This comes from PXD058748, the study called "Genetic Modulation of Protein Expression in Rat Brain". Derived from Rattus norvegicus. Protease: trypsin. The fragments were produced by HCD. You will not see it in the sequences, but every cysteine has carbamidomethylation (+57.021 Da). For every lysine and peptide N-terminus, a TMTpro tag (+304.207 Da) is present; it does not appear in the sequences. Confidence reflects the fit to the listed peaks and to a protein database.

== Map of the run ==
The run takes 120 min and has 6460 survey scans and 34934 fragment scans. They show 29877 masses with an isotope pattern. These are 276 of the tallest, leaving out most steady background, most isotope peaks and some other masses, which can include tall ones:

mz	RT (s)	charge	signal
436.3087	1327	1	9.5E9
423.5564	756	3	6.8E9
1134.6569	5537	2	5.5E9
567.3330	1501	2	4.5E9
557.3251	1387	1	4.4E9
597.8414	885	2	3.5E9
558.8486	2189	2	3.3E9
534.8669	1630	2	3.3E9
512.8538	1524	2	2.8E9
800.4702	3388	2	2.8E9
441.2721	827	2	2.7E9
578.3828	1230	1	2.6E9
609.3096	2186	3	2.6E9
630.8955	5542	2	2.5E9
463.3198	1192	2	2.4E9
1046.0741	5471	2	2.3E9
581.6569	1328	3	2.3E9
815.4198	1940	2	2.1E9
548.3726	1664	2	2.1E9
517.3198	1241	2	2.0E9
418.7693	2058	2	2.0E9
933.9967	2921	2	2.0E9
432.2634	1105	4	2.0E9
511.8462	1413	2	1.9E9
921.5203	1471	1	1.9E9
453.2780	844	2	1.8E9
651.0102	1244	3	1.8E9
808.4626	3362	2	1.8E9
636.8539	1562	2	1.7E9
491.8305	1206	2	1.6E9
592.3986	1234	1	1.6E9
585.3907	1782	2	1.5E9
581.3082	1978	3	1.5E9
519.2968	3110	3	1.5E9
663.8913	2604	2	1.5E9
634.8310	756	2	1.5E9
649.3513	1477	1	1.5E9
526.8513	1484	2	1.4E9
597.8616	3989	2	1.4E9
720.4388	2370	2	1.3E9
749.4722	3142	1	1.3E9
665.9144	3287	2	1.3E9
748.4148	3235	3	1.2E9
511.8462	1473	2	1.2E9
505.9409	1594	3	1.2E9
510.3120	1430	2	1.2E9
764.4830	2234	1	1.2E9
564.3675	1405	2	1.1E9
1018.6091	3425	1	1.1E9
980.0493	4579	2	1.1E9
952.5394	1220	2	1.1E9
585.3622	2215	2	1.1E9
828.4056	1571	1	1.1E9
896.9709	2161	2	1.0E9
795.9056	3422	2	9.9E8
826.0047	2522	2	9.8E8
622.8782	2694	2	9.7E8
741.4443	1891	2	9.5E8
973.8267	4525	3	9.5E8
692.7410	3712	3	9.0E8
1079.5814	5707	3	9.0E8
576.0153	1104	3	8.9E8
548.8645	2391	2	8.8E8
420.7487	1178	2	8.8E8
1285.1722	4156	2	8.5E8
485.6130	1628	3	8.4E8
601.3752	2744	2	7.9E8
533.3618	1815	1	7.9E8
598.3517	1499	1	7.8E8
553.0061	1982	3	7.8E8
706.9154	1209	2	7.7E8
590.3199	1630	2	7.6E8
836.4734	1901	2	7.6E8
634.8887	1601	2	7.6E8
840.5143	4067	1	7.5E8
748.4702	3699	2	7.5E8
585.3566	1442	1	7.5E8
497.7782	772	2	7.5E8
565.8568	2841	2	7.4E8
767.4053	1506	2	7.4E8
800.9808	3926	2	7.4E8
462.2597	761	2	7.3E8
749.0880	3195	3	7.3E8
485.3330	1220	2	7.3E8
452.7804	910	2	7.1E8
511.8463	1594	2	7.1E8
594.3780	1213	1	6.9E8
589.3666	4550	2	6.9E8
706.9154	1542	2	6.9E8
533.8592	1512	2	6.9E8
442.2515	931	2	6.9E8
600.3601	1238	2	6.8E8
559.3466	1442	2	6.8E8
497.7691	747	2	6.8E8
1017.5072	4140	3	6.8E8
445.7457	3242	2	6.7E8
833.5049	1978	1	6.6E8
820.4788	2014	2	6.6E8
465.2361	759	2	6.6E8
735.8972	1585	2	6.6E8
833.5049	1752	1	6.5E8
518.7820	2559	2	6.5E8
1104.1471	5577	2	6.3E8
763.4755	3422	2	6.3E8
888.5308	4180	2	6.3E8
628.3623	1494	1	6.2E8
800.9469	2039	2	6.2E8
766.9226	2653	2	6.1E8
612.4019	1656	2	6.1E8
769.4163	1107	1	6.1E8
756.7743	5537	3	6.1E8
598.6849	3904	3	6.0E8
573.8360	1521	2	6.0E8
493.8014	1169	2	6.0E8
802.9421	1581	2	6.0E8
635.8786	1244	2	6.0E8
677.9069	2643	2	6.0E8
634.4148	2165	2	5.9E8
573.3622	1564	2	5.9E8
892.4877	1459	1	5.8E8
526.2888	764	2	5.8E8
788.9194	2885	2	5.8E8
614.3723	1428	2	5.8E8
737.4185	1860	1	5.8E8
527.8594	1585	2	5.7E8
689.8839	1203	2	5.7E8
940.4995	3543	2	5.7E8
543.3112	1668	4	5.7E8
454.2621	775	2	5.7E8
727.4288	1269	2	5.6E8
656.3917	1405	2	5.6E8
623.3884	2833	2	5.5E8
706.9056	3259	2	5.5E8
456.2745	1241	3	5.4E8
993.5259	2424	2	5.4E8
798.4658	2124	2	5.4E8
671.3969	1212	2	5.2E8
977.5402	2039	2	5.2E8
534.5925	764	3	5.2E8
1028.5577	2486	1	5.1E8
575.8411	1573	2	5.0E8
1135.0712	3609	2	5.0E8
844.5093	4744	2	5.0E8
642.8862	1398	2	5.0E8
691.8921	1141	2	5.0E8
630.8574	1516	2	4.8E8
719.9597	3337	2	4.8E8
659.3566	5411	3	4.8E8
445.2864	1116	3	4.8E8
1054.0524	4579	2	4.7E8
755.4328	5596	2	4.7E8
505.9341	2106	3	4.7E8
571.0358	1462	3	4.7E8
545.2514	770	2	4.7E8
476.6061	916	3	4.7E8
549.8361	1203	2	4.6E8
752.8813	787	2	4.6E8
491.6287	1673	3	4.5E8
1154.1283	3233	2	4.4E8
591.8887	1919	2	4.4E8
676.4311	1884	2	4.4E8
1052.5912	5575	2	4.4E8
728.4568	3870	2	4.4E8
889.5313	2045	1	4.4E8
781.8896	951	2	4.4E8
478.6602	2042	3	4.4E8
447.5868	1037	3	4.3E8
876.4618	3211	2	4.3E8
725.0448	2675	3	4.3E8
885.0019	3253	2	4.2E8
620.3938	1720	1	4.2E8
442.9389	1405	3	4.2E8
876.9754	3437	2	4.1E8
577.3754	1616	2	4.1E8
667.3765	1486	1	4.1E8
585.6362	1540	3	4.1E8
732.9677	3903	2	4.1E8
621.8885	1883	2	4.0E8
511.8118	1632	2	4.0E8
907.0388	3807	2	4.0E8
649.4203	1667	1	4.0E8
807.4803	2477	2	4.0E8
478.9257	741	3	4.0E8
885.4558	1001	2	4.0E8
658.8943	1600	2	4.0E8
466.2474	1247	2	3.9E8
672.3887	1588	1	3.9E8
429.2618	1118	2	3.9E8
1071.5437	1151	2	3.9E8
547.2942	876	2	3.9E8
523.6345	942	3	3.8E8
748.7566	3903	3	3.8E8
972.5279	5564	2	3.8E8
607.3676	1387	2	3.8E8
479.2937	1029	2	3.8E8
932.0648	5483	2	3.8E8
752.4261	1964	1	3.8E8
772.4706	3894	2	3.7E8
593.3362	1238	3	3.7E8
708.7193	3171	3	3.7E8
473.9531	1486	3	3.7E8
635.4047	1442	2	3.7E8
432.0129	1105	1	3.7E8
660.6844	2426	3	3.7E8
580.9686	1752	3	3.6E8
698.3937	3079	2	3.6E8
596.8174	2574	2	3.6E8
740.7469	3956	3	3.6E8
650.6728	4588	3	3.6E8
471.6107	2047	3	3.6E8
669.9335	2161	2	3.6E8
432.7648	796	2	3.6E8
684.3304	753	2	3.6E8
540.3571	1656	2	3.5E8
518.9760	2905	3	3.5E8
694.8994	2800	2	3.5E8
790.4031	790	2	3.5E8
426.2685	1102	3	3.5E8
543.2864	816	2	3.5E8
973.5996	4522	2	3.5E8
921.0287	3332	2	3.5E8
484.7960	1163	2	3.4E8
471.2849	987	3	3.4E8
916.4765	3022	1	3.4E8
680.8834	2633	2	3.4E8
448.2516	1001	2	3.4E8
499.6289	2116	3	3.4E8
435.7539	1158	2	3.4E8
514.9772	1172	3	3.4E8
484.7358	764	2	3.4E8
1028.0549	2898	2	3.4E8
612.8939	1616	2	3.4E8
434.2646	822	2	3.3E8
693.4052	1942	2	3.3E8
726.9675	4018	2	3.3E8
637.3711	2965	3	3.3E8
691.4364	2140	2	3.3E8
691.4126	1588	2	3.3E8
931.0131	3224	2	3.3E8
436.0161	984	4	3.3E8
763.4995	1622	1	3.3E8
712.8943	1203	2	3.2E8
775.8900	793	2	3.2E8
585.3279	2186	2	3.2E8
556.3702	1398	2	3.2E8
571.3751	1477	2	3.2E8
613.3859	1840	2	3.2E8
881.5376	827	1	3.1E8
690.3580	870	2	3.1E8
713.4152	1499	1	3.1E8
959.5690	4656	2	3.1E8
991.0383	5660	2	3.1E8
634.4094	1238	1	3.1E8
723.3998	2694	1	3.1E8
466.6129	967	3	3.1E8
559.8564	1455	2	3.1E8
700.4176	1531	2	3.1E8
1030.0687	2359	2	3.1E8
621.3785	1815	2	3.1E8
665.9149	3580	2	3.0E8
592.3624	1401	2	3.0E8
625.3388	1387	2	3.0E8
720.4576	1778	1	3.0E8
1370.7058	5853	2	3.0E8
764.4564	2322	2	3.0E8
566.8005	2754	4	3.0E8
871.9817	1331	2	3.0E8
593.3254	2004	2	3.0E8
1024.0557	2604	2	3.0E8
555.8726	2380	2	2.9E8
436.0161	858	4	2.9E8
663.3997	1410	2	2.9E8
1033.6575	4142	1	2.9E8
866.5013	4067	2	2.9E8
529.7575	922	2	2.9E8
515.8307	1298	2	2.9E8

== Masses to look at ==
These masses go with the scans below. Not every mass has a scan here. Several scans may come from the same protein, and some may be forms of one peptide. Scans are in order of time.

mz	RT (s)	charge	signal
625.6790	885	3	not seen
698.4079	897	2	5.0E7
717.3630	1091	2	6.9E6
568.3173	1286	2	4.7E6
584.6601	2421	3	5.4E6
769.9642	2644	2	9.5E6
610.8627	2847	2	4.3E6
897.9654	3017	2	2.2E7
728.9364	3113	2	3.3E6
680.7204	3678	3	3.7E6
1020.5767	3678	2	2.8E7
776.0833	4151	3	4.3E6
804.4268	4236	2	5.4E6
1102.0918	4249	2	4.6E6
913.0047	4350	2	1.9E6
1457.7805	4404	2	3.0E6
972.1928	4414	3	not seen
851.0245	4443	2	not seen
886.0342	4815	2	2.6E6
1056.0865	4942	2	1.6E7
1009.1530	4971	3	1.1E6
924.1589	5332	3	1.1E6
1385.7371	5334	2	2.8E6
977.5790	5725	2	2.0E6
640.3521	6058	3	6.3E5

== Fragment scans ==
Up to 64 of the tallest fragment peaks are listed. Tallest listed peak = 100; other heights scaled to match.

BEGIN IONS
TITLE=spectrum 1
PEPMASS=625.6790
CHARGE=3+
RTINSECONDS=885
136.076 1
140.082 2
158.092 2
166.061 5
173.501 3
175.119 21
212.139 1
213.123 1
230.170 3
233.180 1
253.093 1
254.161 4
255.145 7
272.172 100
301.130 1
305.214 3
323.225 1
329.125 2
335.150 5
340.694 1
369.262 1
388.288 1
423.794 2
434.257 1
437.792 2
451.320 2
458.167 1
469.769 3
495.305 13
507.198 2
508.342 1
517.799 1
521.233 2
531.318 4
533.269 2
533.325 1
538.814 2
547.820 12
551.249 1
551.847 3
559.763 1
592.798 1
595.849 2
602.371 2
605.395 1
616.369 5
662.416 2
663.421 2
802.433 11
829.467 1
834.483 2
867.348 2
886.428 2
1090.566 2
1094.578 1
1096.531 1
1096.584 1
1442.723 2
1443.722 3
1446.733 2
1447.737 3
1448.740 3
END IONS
Peak assignments: y2 272.17, y1 175.12, b3^2+ 495.31, b8^2+ 802.43, y2-NH3 255.15, b5^2+ 616.37, y2-H2O 254.16, intact tag 305.21, b4^2+ 551.85, y1-NH3 158.09, y7 886.43, b2^2+ 437.79, b1^2+ 369.26, internal-HD 253.09
Putative peptide: KHDIEQEDPR (confidence 99%)

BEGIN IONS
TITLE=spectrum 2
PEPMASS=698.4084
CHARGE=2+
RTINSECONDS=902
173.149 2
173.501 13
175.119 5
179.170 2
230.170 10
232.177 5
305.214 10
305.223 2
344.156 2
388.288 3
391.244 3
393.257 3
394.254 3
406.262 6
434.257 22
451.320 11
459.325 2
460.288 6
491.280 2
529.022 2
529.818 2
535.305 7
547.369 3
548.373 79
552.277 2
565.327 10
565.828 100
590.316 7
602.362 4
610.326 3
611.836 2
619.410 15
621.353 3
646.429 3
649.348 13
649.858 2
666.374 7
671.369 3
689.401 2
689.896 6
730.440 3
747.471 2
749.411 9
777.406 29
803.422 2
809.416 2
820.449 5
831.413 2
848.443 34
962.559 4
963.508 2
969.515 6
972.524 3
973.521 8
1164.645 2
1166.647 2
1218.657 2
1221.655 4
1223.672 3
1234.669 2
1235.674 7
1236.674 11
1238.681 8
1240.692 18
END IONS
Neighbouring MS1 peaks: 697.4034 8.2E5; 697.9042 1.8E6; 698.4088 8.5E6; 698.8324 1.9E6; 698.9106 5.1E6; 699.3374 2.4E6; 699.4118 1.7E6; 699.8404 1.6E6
Peak assignments: y2 548.37, b5 848.44, b4 777.41, b1 434.26, y3 619.41, b3 649.35, y1 451.32, intact tag 305.21, a4 749.41, b2 535.31, prec-NH3^2+ 689.90, a1 406.26, a5 820.45, y6 962.56, a3 621.35, y4-NH3 730.44, b5-NH3 831.41, internal-TNQ 344.16, y4 747.47, prec-H2O^2+ 689.40
Putative peptide: ETNQAPK (confidence 99%)

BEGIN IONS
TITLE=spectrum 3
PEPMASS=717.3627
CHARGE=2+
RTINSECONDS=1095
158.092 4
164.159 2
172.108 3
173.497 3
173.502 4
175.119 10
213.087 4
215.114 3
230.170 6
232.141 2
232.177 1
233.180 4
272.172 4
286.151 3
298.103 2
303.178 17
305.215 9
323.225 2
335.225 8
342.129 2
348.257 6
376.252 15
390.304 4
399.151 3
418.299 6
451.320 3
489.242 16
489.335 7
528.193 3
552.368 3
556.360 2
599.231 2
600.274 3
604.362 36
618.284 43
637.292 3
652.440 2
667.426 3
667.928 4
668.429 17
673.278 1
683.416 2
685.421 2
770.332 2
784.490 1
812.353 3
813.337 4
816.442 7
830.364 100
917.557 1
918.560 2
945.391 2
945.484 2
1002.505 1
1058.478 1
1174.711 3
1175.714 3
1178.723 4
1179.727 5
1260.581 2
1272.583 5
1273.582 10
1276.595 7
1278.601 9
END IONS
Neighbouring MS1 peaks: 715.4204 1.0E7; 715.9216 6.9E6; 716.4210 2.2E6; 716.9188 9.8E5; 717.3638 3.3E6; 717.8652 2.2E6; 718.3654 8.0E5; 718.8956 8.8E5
Peak assignments: y8 830.36, y6 618.28, b3 604.36, y3 303.18, y5 489.24, b1 376.25, y1 175.12, intact tag 305.22, b5 816.44, b2 489.34, a1 348.26, y8-NH3 813.34, y1-NH3 158.09, internal-DP 213.09, y6-H2O 600.27, internal-PDEG 399.15, y3-NH3 286.15, y2-NH3 215.11, internal-PDEGE 528.19, y8-H2O 812.35, internal-PDE 342.13, b6 945.48, y2 232.14, y9 945.39, internal-PDEGEA 599.23, b7 1002.51, y10 1058.48
Putative peptide: AIDPDEGEAGR (confidence 99%)

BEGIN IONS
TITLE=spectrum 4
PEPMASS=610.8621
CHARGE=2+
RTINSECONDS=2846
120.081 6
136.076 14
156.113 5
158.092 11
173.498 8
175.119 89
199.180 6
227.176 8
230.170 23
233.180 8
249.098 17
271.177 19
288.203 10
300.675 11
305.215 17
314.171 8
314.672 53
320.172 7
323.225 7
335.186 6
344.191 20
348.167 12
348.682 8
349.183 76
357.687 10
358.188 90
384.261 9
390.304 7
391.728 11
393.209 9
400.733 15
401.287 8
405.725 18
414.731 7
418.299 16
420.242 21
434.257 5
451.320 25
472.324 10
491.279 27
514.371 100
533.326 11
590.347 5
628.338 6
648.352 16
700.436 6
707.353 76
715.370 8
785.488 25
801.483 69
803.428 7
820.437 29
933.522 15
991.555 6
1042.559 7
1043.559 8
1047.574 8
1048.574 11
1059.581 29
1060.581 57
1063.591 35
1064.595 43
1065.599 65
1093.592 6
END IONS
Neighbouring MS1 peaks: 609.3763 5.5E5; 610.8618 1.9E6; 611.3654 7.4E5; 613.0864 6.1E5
Peak assignments: y4 514.37, y1 175.12, b4 707.35, y7 801.48, b5 820.44, b1 420.24, y2-NH3 271.18, intact tag 305.22, b6 933.52, y1-NH3 158.09, y2 288.20, y3-NH3 384.26, y3 401.29, y6 700.44
Putative peptide: DTADILLR (confidence 99%)

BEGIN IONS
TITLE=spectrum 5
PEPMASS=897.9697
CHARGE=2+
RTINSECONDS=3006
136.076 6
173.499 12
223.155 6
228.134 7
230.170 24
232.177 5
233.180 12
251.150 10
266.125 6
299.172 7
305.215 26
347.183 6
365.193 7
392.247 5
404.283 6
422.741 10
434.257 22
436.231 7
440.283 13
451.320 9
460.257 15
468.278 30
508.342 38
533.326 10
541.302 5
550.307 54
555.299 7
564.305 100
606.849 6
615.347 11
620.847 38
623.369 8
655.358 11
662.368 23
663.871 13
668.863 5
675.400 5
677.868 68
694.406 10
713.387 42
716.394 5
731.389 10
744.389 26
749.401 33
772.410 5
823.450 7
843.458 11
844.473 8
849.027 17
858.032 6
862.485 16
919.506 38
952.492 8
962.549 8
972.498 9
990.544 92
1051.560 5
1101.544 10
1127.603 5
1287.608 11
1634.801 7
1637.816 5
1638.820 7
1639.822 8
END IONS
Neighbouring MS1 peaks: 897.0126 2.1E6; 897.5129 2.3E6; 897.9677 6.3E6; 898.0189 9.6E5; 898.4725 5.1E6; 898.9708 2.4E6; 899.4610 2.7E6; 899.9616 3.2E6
Peak assignments: y2 508.34, b1 468.28, b3 744.39, intact tag 305.22, a1 440.28, b8 1287.61, b4 843.46, b2 615.35, b6 1101.54, y4 694.41, b5 972.50, y1 451.32, y3 623.37, y6 952.49, y5 823.45, immonium Y 136.08, y7 1051.56, a3 716.39
Putative peptide: YFEVEEADGK (confidence 99%)

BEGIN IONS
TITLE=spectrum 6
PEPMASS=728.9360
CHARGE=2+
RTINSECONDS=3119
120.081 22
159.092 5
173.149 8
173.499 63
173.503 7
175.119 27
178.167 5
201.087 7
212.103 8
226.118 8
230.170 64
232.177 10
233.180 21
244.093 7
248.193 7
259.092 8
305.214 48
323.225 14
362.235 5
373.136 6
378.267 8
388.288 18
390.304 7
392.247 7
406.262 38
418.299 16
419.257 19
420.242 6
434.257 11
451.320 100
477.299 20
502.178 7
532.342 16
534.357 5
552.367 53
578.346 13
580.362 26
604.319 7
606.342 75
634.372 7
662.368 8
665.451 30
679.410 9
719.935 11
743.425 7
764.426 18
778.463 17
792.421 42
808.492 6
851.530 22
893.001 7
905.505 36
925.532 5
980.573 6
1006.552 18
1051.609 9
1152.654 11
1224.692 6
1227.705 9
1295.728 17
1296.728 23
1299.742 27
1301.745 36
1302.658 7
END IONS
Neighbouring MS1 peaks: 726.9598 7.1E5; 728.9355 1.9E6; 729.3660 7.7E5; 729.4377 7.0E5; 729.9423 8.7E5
Peak assignments: y1 451.32, b3 606.34, y2 552.37, intact tag 305.21, b4 792.42, b1 406.26, b5 905.51, y3 665.45, y4 851.53, b2 477.30, b6 1006.55, a4 764.43, a3 578.35, prec-H2O^2+ 719.94, y6 1051.61, a1 378.27, internal-AE 201.09, y5 980.57, immonium W 159.09, y2-H2O 534.36
Putative peptide: TAEWLTK (confidence 99%)

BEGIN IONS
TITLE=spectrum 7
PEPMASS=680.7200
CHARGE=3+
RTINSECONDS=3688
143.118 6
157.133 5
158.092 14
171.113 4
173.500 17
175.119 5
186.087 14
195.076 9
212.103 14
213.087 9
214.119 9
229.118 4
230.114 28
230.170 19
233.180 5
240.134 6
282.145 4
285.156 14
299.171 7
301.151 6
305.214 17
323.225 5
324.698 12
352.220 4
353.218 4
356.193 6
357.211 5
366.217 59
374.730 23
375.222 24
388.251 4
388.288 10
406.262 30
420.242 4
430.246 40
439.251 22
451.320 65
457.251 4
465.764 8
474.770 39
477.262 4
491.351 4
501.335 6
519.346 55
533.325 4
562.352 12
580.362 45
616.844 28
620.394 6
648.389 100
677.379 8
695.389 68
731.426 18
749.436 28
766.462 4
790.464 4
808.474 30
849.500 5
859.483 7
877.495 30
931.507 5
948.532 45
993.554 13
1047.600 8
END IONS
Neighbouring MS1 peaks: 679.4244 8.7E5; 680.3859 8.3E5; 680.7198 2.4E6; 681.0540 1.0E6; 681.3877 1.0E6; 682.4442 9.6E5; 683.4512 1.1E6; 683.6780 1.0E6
Peak assignments: b3 648.39, y3 695.39, y1 451.32, b2 519.35, y2 580.36, b6 948.53, y4 808.47, b5 877.50, b1 406.26, internal-TQ 230.11, b4 749.44, b4-H2O 731.43, intact tag 305.21, internal-AVN 285.16, internal-NA-CO 158.09, internal-NA 186.09, internal-TQ-H2O 212.10, y6 993.55, y2-H2O 562.35, internal-VN 214.12, b7 1047.60, y3-H2O 677.38, internal-QAV 299.17, b5-H2O 859.48, b2-H2O 501.34, internal-TQA 301.15, internal-AVNA 356.19, a3 620.39, internal-AV-CO 143.12, b6-NH3 931.51, a5 849.50, a2 491.35, internal-LD 229.12, y4-H2O 790.46, internal-AV 171.11
Putative peptide: TIETQAVNALDEK (confidence 99%)

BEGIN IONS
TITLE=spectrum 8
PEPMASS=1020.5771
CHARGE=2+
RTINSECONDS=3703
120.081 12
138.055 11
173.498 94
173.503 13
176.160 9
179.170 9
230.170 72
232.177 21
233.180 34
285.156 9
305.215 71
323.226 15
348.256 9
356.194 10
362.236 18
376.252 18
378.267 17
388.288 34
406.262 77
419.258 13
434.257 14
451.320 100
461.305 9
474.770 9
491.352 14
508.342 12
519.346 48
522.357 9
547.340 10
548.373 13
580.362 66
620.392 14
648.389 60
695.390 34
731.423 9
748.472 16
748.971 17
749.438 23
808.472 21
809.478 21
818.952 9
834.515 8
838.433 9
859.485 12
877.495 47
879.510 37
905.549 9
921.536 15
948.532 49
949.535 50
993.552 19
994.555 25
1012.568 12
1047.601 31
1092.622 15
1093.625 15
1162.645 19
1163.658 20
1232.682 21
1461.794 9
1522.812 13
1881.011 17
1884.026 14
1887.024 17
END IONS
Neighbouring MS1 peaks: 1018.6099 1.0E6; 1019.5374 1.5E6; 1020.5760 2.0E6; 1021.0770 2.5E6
Same neutral mass as scan 7, at another charge and at about the same time. Shared peaks include scan 7's b5, b6, b7, y1, y2, y3, y4 and y6.
Peak assignments: y1 451.32, b1 406.26, intact tag 305.22, y2 580.36, b3 648.39, b6 isotope 949.54, b6 948.53, b2 519.35, b5 877.50, y5 879.51, y3 695.39, b7 1047.60, b4 749.44, b9 1232.68, y4 isotope 809.48, y4 808.47, y8 1163.66, y6 993.55, a1 378.27, y7 isotope 1093.63, y7 1092.62, a2 491.35, a3 620.39, b5-H2O 859.49, internal-AVNA 356.19, b4-H2O 731.42, internal-AVN 285.16
Putative peptide: TIETQAVNALDEK (confidence 99%)

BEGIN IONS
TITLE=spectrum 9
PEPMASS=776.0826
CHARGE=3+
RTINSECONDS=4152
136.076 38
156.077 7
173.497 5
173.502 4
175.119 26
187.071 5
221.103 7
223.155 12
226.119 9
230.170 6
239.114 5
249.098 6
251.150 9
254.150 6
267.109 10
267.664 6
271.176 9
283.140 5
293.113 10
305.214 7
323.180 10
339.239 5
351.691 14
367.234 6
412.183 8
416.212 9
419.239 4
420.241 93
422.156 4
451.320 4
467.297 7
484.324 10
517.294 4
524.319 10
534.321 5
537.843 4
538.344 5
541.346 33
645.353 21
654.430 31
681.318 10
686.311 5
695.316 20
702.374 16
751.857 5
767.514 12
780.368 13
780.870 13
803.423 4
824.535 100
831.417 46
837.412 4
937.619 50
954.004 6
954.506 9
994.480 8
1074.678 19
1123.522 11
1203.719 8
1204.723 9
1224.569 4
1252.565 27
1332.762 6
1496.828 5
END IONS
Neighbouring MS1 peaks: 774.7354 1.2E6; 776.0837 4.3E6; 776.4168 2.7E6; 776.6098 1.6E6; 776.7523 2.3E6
Peak assignments: y8 824.54, b1 420.24, y9 937.62, b5 831.42, immonium Y 136.08, y5 541.35, y6 654.43, b8 1252.57, y1 175.12, b3 645.35, b9^2+ 695.32, y10 1074.68, b4 702.37, b11^2+ isotope 780.87, b11^2+ 780.37, y7 767.51, internal-HL-CO 223.16, b7 1123.52, internal-EH 267.11, y4 484.32, internal-EY 293.11, y5-NH3 524.32, y5^2+ 271.18, y11 isotope 1204.72, internal-HL 251.15, internal-PQ 226.12, y17^2+ isotope 954.51, b6 994.48, internal-PQGE 412.18, y11 1203.72, y4-NH3 467.30, intact tag 305.21, y12 1332.76, internal-EH-H2O 249.10, y17^2+ 954.00, internal-LGPV 367.23, internal-GPV 254.15, b10^2+ 751.86, b9-H2O^2+ 686.31, y10^2+ isotope 538.34, internal-GE 187.07, internal-EH-CO 239.11, internal-PQG 283.14, internal-EYE 422.16, a8 1224.57, y10^2+ 537.84, a5 803.42, b2 517.29
Putative peptide: DPQGEYEEHLGILGPVIR (confidence 99%)

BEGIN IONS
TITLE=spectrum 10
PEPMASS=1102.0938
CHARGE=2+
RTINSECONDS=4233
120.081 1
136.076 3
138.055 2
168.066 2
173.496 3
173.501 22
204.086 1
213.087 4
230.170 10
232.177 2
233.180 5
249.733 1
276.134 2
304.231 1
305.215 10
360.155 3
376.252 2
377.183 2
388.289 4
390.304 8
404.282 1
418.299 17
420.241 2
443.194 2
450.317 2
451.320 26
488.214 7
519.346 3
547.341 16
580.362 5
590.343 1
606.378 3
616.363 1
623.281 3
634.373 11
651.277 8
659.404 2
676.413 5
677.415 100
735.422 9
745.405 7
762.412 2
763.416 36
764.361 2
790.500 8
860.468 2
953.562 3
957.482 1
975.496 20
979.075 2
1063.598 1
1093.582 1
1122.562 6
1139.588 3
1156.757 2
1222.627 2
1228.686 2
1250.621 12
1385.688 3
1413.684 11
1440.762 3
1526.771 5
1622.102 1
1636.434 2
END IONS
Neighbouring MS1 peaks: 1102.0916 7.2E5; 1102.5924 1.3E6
Peak assignments: y3 677.42, b4 763.42, y1 451.32, b6 975.50, b1 418.30, b2 547.34, b8 1250.62, b3 634.37, b9 1413.68, intact tag 305.22, a4 735.42, a1 390.30, y4 790.50, internal-PDFQY 651.28, b4-H2O 745.41, internal-PDFQ 488.21, b7 1122.56, b10 1526.77, y2 580.36, internal-PD 213.09, y5 953.56, a3 606.38, internal-PDF 360.16, a9 1385.69, a2 519.35, y9 1440.76, immonium Y 136.08, a8 1222.63, internal-PDFQYI 764.36, internal-FQ 276.13, y3-H2O 659.40, y7 1228.69, b5 860.47, prec-NH3^2+ 1093.58, b6-H2O 957.48, immonium F 120.08, b3-H2O 616.36
Putative peptide: LESEPDFQYIPEK (confidence 99%)

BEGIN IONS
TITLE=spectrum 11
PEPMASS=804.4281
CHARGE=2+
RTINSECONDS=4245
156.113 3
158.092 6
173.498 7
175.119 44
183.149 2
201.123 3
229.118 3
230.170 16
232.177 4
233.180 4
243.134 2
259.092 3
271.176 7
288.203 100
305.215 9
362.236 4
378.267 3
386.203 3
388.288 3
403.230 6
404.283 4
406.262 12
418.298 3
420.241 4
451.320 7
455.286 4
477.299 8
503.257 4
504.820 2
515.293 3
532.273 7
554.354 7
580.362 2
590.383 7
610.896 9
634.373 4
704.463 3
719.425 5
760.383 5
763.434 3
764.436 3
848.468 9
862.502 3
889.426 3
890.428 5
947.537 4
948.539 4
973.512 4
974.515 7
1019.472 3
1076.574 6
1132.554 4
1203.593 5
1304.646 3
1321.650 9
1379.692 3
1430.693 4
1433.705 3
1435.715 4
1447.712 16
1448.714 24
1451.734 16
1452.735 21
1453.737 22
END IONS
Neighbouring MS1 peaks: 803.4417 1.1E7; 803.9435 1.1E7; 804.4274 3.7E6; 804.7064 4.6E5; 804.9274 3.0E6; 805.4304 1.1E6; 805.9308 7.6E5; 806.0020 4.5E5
Peak assignments: y2 288.20, y1 175.12, b1 406.26, intact tag 305.22, b5 848.47, b2 477.30, b3 590.38, y2-NH3 271.18, y4 532.27, y1-NH3 158.09, b7 1076.57, y3 403.23, b4 719.43, y6 760.38, b6 947.54, internal-EE 259.09, a1 378.27, y7 889.43, internal-EV-CO 201.12, y3-NH3 386.20, internal-EV 229.12, internal-LE 243.13
Putative peptide: TALEEVEEDLR (confidence 99%)

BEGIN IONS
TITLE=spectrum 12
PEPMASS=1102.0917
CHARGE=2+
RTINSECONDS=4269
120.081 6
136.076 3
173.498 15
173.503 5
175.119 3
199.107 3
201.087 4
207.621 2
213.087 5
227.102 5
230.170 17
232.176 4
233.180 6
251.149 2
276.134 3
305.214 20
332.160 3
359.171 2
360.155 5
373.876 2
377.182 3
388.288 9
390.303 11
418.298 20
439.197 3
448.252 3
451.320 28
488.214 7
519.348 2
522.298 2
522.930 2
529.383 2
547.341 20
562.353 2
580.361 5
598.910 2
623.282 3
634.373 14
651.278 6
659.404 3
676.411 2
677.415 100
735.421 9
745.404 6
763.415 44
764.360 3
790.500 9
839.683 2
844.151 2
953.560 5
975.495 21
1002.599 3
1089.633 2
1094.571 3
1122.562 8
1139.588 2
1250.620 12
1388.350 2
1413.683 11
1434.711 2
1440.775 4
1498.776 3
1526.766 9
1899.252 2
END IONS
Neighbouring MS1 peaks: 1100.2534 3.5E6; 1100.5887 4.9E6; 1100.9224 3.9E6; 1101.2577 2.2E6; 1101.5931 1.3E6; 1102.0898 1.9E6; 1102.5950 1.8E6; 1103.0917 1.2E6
The same precursor as scan 10. Shared peaks include that scan's b9, b10, y1, y2, y3, y4, y5 and y9.
Peak assignments: y3 677.42, b4 763.42, y1 451.32, b6 975.50, intact tag 305.21, b2 547.34, b1 418.30, b3 634.37, b8 1250.62, b9 1413.68, a1 390.30, a4 735.42, y4 790.50, b10 1526.77, b7 1122.56, internal-PDFQ 488.21, immonium F 120.08, b4-H2O 745.40, internal-PDFQY 651.28, internal-PD 213.09, internal-EP 227.10, internal-PDF 360.16, y2 580.36, y5 953.56, y9 1440.78, immonium Y 136.08, y3-H2O 659.40, a7 1094.57, internal-PDFQYI 764.36, internal-FQY 439.20, internal-FQ 276.13, a10 1498.78, internal-EP-CO 199.11, y2-H2O 562.35, a2 519.35
Putative peptide: LESEPDFQYIPEK (confidence 99%)

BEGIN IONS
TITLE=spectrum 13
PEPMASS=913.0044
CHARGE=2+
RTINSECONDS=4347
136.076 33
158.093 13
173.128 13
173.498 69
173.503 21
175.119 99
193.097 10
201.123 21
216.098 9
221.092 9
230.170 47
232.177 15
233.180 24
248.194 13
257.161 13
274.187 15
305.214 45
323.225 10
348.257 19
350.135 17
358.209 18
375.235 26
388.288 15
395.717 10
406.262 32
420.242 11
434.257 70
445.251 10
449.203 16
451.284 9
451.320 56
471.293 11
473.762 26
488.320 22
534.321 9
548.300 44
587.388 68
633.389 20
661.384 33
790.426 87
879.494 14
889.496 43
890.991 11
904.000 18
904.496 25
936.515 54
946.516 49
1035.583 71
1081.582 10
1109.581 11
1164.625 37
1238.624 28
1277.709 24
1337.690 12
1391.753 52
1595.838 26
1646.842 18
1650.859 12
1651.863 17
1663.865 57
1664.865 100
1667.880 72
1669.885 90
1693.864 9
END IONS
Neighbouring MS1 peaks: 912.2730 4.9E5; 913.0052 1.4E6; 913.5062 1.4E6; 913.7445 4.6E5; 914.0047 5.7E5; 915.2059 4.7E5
Peak assignments: y1 175.12, b4 790.43, y9 1035.58, b1 434.26, y5 587.39, y8 936.52, y12 1391.75, b6 946.52, intact tag 305.21, b2 548.30, b5 889.50, y10 1164.63, immonium Y 136.08, b3 661.38, a1 406.26, b8 1238.62, y3 375.24, prec-NH3^2+ 904.50, y11 1277.71, y4 488.32, internal-TV 201.12, a3 633.39, y3-NH3 358.21, prec-H2O^2+ 904.00, internal-GYE 350.14, internal-EVGY 449.20, y2 274.19, y7 879.49, y1-NH3 158.09, internal-TV-CO 173.13, y2-NH3 257.16, b9 1337.69, b7 1109.58, y4-NH3 471.29, a7 1081.58, internal-GY-CO 193.10, internal-GY 221.09
Putative peptide: ENLEVGYEVLTVR (confidence 99%)

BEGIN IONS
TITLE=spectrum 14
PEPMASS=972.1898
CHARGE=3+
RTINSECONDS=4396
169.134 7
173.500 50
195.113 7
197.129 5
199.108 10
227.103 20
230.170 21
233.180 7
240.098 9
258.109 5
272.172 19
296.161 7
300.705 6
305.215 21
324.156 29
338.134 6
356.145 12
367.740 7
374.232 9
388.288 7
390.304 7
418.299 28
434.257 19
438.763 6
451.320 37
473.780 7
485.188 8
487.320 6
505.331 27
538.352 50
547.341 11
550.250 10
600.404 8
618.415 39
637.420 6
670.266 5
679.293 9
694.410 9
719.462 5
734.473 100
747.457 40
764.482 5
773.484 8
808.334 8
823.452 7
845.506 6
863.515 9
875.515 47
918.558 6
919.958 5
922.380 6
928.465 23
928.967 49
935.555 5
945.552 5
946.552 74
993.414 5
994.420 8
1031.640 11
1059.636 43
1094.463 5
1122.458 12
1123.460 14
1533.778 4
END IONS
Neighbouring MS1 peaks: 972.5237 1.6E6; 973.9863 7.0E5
Peak assignments: y4 734.47, b6 946.55, y2 538.35, y14^2+ isotope 928.97, b5 875.52, b7 1059.64, b4 747.46, b3 618.42, y1 451.32, internal-PPE 324.16, b1 418.30, b2 505.33, y14^2+ 928.47, intact tag 305.22, internal-PE 227.10, internal-EPE 356.15, a7 1031.64, internal-PE-CO 199.11, internal-PPEPE 550.25, y5 863.52, internal-EQ-H2O 240.10, internal-PPEPEE 679.29, b3-H2O 600.40, internal-EPEE 485.19, a1 390.30, internal-PV-CO 169.13, internal-PP 195.11, y4^2+ 367.74, b2-H2O 487.32, y5-H2O 845.51, y3 637.42, a6 918.56, internal-EPE-H2O 338.13, internal-PV 197.13, y14-NH3^2+ 919.96, a4 719.46, internal-PEEENA 670.27, internal-EQ 258.11
Putative peptide: LSLEQALPPEPEEENAEPVSK (confidence 99%)

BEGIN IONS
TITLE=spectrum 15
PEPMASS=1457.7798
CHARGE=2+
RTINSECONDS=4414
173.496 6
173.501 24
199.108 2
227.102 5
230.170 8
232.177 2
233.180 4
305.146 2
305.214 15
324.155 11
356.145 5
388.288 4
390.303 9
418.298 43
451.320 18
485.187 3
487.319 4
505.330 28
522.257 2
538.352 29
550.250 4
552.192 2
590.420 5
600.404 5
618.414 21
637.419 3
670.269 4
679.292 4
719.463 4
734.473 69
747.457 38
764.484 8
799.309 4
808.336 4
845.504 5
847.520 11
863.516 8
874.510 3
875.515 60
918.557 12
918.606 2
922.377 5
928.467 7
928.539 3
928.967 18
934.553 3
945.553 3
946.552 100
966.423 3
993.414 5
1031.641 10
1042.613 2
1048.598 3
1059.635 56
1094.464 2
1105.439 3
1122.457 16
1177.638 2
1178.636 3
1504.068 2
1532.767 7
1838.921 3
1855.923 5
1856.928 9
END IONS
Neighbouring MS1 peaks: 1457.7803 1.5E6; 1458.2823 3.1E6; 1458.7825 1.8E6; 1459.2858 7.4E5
The same neutral mass as scan 14, at another charge and at about the same time. Shared peaks include scan 14's b6, b7, y1, y2, y3, y4, y5 and y14^2+.
Peak assignments: b6 946.55, y4 734.47, b5 875.52, b7 1059.64, b1 418.30, b4 747.46, y2 538.35, b2 505.33, b3 618.41, y1 451.32, intact tag 305.21, a6 918.56, a5 847.52, internal-PPE 324.16, a7 1031.64, y14 isotope 1856.93, a1 390.30, y5 863.52, y11 1532.77, y14^2+ 928.47, a3 590.42, internal-EPE 356.15, internal-PE 227.10, b3-H2O 600.40, y5-H2O 845.50, y14 1855.92, a4 719.46, internal-PPEPEE 679.29, internal-PEEENA 670.27, b2-H2O 487.32, internal-PPEPE 550.25, y6 934.55, internal-EPEE 485.19, y3 637.42, b6-H2O 928.54, y7 1048.60, y8 isotope 1178.64, internal-PE-CO 199.11, y8 1177.64, b7-NH3 1042.61
Putative peptide: LSLEQALPPEPEEENAEPVSK (confidence 99%)

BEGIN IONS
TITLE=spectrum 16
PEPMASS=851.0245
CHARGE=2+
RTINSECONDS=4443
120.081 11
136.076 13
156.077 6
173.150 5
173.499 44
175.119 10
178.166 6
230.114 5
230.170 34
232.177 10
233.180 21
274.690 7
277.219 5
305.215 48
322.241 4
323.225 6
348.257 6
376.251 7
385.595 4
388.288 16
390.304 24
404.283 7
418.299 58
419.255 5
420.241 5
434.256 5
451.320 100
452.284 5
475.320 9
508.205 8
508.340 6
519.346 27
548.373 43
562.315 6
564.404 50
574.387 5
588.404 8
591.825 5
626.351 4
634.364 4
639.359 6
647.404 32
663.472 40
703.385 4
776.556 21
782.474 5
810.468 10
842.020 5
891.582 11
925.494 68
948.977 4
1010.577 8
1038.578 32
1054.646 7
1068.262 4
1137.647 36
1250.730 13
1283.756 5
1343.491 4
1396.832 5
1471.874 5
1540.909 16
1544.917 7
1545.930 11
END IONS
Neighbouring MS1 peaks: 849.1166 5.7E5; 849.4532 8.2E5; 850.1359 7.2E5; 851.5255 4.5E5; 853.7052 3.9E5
Peak assignments: y1 451.32, b5 925.49, b1 418.30, y2 564.40, intact tag 305.22, y3 663.47, b7 1137.65, b6 1038.58, b3 647.40, b2 519.35, a1 390.30, y4 776.56, immonium Y 136.08, b8 1250.73, y5 891.58, b4 810.47, a6 1010.58, internal-TQYD 508.21, y6 1054.65, internal-TQ 230.11, prec-H2O^2+ 842.02, y8 1283.76, a4 782.47
Putative peptide: LTQYDIVIK (confidence 99%)

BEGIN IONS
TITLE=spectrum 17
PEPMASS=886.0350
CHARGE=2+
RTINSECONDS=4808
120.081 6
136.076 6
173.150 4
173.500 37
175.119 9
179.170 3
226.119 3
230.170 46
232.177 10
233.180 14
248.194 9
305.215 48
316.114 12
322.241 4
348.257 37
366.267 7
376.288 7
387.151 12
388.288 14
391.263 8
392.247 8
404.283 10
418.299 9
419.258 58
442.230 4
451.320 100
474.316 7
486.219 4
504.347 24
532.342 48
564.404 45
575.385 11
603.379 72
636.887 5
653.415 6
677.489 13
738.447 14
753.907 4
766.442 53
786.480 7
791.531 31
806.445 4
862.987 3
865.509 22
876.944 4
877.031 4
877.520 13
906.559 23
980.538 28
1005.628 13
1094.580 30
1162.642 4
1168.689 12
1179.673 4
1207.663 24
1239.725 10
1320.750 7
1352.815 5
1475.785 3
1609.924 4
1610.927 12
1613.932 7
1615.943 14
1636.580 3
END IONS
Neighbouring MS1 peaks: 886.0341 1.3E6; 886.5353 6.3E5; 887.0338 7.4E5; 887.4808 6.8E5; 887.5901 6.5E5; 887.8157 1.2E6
Peak assignments: y1 451.32, b3 603.38, b1 419.26, b4 766.44, intact tag 305.22, b2 532.34, y2 564.40, y4 791.53, b7 1094.58, b6 980.54, a2 504.35, b8 1207.66, y5 906.56, b5 865.51, a4 738.45, y6 1005.63, prec-NH3^2+ 877.52, y3 677.49, y7 1168.69, a3 575.39, y8 1239.73, a1 391.26, b9 1320.75, immonium Y 136.08, y9 1352.82, a8 1179.67, internal-VDNI 442.23, prec-H2O^2+ 877.03
Putative peptide: NLAYVDNILK (confidence 99%)

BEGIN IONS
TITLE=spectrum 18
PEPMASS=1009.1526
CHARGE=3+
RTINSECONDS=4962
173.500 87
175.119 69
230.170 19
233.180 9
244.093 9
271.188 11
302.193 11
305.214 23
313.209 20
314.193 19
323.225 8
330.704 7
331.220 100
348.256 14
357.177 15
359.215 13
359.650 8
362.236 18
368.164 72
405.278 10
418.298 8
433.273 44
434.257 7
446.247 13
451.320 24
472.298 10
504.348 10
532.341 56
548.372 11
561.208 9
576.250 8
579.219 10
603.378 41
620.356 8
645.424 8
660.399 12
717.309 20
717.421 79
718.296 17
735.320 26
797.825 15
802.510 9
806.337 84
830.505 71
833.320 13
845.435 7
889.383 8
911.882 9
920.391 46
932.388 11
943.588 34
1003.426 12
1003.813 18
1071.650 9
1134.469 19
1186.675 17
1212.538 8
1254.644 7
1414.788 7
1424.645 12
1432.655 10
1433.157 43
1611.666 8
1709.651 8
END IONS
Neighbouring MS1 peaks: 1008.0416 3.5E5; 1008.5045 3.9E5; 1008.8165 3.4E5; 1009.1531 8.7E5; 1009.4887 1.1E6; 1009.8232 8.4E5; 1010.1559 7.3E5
Peak assignments: y2 331.22, y13^2+ 806.34, b6 717.42, y5^2+ 368.16, b7 830.51, y1 175.12, b3 532.34, y15^2+ 920.39, b2 433.27, b4 603.38, b8 943.59, y5 735.32, intact tag 305.21, y5-H2O 717.31, y2-H2O 313.21, y2-NH3 314.19, y9-NH3 1134.47, b1 362.24, b10 1186.68, y5-NH3 718.30, internal-IQD 357.18, y13-NH3^2+ 797.83, y6-NH3 833.32, y3 446.25, b5 660.40, y8-NH3 1003.43, y7-NH3 932.39, a3 504.35, a2 405.28, internal-CEDR 561.21, a7 802.51, b9 1071.65, y15-NH3^2+ 911.88, internal-QD 244.09, y9^2+ 576.25, y13 1611.67, y5-NH3^2+ 359.65, b12 1414.79
Putative peptide: GAVAGGLIQDLDNCSVMAVDCEDRR (confidence 99%)

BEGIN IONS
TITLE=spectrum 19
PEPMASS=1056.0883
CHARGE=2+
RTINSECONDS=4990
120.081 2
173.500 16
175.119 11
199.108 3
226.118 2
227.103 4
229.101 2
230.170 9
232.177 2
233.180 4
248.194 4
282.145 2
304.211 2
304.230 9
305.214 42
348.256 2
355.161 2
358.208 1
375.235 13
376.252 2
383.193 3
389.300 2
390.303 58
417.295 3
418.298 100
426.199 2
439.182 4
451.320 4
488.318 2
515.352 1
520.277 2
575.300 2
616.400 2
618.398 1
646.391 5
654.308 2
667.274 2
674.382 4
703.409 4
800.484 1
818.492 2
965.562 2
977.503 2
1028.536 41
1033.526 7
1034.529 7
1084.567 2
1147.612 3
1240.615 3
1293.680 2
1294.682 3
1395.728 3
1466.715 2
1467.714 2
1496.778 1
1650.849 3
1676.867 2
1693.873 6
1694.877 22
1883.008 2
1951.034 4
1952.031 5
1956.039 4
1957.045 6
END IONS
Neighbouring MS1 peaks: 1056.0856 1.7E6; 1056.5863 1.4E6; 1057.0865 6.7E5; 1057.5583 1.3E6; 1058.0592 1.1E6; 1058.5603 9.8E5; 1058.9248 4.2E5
Peak assignments: b1 418.30, a1 390.30, intact tag 305.21, y3 375.24, y1 175.12, y10 isotope 1034.53, y10 1033.53, y16 1693.87, y6 703.41, y12 isotope 1294.68, internal-PT 199.11, y12 1293.68, immonium F 120.08, y4 488.32, b5 818.49, b3 616.40, b6 965.56, b2 515.35, b5-H2O 800.48, y3-NH3 358.21
Putative peptide: LPTTTFIGGSENTLSLR (confidence 99%)

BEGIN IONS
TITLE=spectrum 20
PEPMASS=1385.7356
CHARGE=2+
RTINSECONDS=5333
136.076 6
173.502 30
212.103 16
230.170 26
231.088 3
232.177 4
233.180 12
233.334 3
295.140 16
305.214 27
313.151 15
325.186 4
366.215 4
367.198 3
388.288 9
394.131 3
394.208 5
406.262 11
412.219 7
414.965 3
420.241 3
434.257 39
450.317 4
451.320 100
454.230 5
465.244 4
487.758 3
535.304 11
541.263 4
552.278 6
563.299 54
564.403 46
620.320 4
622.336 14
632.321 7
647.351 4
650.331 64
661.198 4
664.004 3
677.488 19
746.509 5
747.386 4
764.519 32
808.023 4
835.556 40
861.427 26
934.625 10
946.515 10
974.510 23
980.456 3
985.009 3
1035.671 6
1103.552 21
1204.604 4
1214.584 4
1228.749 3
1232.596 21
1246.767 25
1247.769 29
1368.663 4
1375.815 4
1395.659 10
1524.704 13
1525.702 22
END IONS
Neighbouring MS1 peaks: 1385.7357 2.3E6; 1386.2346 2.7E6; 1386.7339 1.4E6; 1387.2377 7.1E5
Peak assignments: y1 451.32, b3 650.33, b2 563.30, y2 564.40, y5 835.56, b1 434.26, y4 764.52, y9 isotope 1247.77, intact tag 305.21, b5 861.43, y9 1246.77, b6 974.51, b10 isotope 1525.70, b7 1103.55, b8 1232.60, y3 677.49, internal-PN 212.10, internal-PNT-H2O 295.14, internal-PNT 313.15, a3 622.34, b10 1524.70, a2 535.30, a1 406.26, b9 1395.66, y6 934.63, y14-H2O^2+ 946.52, b3-H2O 632.32, internal-SPNL 412.22, y7 1035.67, immonium Y 136.08, y4-H2O 746.51, internal-PNLE 454.23, b4 747.39, y10 1375.82, a8 1204.60, internal-PNL 325.19, b8-H2O 1214.58, y9-H2O 1228.75
Putative peptide: EESPNLEEYEPNTVASLLK (confidence 99%)

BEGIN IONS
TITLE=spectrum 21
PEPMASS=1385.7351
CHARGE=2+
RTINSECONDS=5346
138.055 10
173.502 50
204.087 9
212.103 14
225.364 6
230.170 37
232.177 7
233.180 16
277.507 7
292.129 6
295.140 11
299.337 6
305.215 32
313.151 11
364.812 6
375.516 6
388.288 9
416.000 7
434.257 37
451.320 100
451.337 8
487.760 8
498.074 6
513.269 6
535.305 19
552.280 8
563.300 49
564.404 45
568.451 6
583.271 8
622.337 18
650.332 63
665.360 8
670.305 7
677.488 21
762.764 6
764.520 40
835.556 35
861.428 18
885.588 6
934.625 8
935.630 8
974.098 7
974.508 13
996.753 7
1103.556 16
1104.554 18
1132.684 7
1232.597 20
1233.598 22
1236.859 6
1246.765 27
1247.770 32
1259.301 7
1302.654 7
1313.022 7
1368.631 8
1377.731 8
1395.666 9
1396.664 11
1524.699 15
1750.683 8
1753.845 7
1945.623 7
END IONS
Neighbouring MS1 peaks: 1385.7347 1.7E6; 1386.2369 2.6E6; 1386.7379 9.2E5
Same precursor as scan 20 and at about the same time. Shared peaks include scan 20's b10, y1, y2, y3, y4, y5, y6 and y9.
Peak assignments: y1 451.32, b3 650.33, b2 563.30, y2 564.40, y4 764.52, b1 434.26, y5 835.56, intact tag 305.22, y9 isotope 1247.77, y9 1246.77, b8 isotope 1233.60, y3 677.49, b8 1232.60, a2 535.31, a3 622.34, b7 isotope 1104.55, b5 861.43, b7 1103.56, b10 1524.70, internal-PN 212.10, b6 974.51, internal-PNT 313.15, internal-PNT-H2O 295.14, b9 isotope 1396.66, b9 1395.67, internal-PNLEE 583.27, y6 isotope 935.63, y6 934.63, y8-NH3 1132.68
Putative peptide: EESPNLEEYEPNTVASLLK (confidence 99%)

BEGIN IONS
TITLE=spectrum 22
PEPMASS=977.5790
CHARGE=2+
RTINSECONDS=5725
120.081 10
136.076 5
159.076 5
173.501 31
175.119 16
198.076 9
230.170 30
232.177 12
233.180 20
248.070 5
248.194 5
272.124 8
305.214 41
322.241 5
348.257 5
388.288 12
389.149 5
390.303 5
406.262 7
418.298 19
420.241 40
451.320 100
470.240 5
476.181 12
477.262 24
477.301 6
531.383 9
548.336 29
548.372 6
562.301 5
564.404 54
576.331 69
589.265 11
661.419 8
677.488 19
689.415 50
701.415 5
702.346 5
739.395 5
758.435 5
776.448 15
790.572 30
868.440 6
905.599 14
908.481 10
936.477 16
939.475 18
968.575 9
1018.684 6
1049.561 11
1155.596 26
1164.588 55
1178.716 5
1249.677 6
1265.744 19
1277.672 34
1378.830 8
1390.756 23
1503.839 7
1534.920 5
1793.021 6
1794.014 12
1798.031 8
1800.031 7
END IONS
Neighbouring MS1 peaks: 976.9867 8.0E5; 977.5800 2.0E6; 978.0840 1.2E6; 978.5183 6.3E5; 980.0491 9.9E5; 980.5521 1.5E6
Peak assignments: y1 451.32, b3 576.33, b8 1164.59, y2 564.40, b4 689.42, intact tag 305.21, b1 420.24, b9 1277.67, y4 790.57, a3 548.34, b2 477.26, b10 1390.76, y8 1265.74, y3 677.49, b6 936.48, b5 776.45, y5 905.60, internal-SCLD 476.18, b7 1049.56, a6 908.48, prec-H2O^2+ 968.58, a4 661.42, y9 1378.83, b11 1503.84, a9 1249.68, y6 1018.68, y11 1534.92, b5-H2O 758.44, y7 1178.72, internal-CLD 389.15, internal-SC 248.07
Putative peptide: DGVISCLDLILK (confidence 99%)

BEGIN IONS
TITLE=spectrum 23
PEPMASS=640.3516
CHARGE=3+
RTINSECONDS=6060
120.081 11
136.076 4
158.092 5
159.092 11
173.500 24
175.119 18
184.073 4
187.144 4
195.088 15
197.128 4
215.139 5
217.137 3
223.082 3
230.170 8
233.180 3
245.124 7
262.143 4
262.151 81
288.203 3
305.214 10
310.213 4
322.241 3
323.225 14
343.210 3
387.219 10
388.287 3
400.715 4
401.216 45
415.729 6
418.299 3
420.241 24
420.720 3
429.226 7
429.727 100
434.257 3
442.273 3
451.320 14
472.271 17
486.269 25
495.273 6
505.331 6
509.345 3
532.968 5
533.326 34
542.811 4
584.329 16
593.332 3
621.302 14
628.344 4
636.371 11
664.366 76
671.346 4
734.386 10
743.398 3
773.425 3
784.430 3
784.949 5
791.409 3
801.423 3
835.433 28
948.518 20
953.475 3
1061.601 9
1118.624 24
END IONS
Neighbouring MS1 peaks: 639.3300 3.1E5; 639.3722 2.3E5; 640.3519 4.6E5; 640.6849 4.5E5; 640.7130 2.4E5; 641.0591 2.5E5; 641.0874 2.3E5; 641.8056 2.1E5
Peak assignments: b5^2+ 429.73, y2 262.15, b3 664.37, b4^2+ 401.22, b2 533.33, y7 835.43, b6^2+ 486.27, b1 420.24, y10 1118.62, y8 948.52, y1 175.12, b8-H2O^2+ 584.33, internal-HG 195.09, y5 621.30, a3 636.37, intact tag 305.21, y6 734.39, y9 1061.60, y2-NH3 245.12, a2 505.33, y1-NH3 158.09, internal-IT 215.14, y11^2+ 628.34, b7^2+ 542.81, internal-IT-CO 187.14, internal-IT-H2O 197.13, a4 773.43, b4 801.42, b8^2+ 593.33, b5-H2O^2+ 420.72
Putative peptide: DLMHGLITLMLDSR (confidence 99%)

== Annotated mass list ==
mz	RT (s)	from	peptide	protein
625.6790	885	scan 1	KHDIEQEDPR	Ankrd13d
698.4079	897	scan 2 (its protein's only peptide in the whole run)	ETNQAPK	Lrrc59 (rests on one peptide)
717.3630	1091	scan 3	AIDPDEGEAGR	Celsr2
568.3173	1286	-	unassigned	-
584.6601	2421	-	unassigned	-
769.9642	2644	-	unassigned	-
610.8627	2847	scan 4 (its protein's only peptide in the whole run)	DTADILLR	Spire2 (rests on one peptide)
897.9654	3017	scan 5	YFEVEEADGK	Cpox
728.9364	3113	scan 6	TAEWLTK	Trappc10
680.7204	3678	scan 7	TIETQAVNALDEK	Lztfl1
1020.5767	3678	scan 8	TIETQAVNALDEK	Lztfl1
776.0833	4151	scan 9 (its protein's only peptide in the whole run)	DPQGEYEEHLGILGPVIR	Coagulation factor V (A0A0G2K3W2) (rests on one peptide)
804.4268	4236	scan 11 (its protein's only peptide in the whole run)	TALEEVEEDLR	Dhx57 (rests on one peptide)
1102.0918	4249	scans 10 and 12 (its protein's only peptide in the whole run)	LESEPDFQYIPEK	Ptpn4 (rests on one peptide)
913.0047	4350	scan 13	ENLEVGYEVLTVR	Celsr2
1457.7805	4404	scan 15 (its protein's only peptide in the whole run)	LSLEQALPPEPEEENAEPVSK	Faf1 (rests on one peptide)
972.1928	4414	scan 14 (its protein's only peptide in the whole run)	LSLEQALPPEPEEENAEPVSK	Faf1 (rests on one peptide)
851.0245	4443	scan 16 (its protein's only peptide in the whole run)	LTQYDIVIK	Itih1 (rests on one peptide)
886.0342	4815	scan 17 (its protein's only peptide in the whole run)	NLAYVDNILK	Pkn2 (rests on one peptide)
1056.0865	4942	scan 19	LPTTTFIGGSENTLSLR	Ogdhl
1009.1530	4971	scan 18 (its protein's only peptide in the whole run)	GAVAGGLIQDLDNCSVMAVDCEDRR	Appl2 (rests on one peptide)
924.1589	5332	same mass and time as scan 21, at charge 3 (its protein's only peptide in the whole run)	EESPNLEEYEPNTVASLLK	Ralbp1 (rests on one peptide)
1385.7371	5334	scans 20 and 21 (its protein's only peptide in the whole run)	EESPNLEEYEPNTVASLLK	Ralbp1 (rests on one peptide)
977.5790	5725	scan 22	DGVISCLDLILK	Ckap5
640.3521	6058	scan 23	DLMHGLITLMLDSR	Ckap5

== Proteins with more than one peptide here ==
- Scans 3 and 13: 2 peptides of Cadherin EGF LAG seven-pass G-type receptor 2 (Celsr2, A6HV01). These scans cover residues 205-215 and 300-312 of its 2919 residues.
- Scans 22 and 23: 2 peptides of Cytoskeleton-associated protein 5 (Ckap5, A0A8I6ALB1). These scans cover residues 1236-1247 and 1649-1662 of its 2040 residues.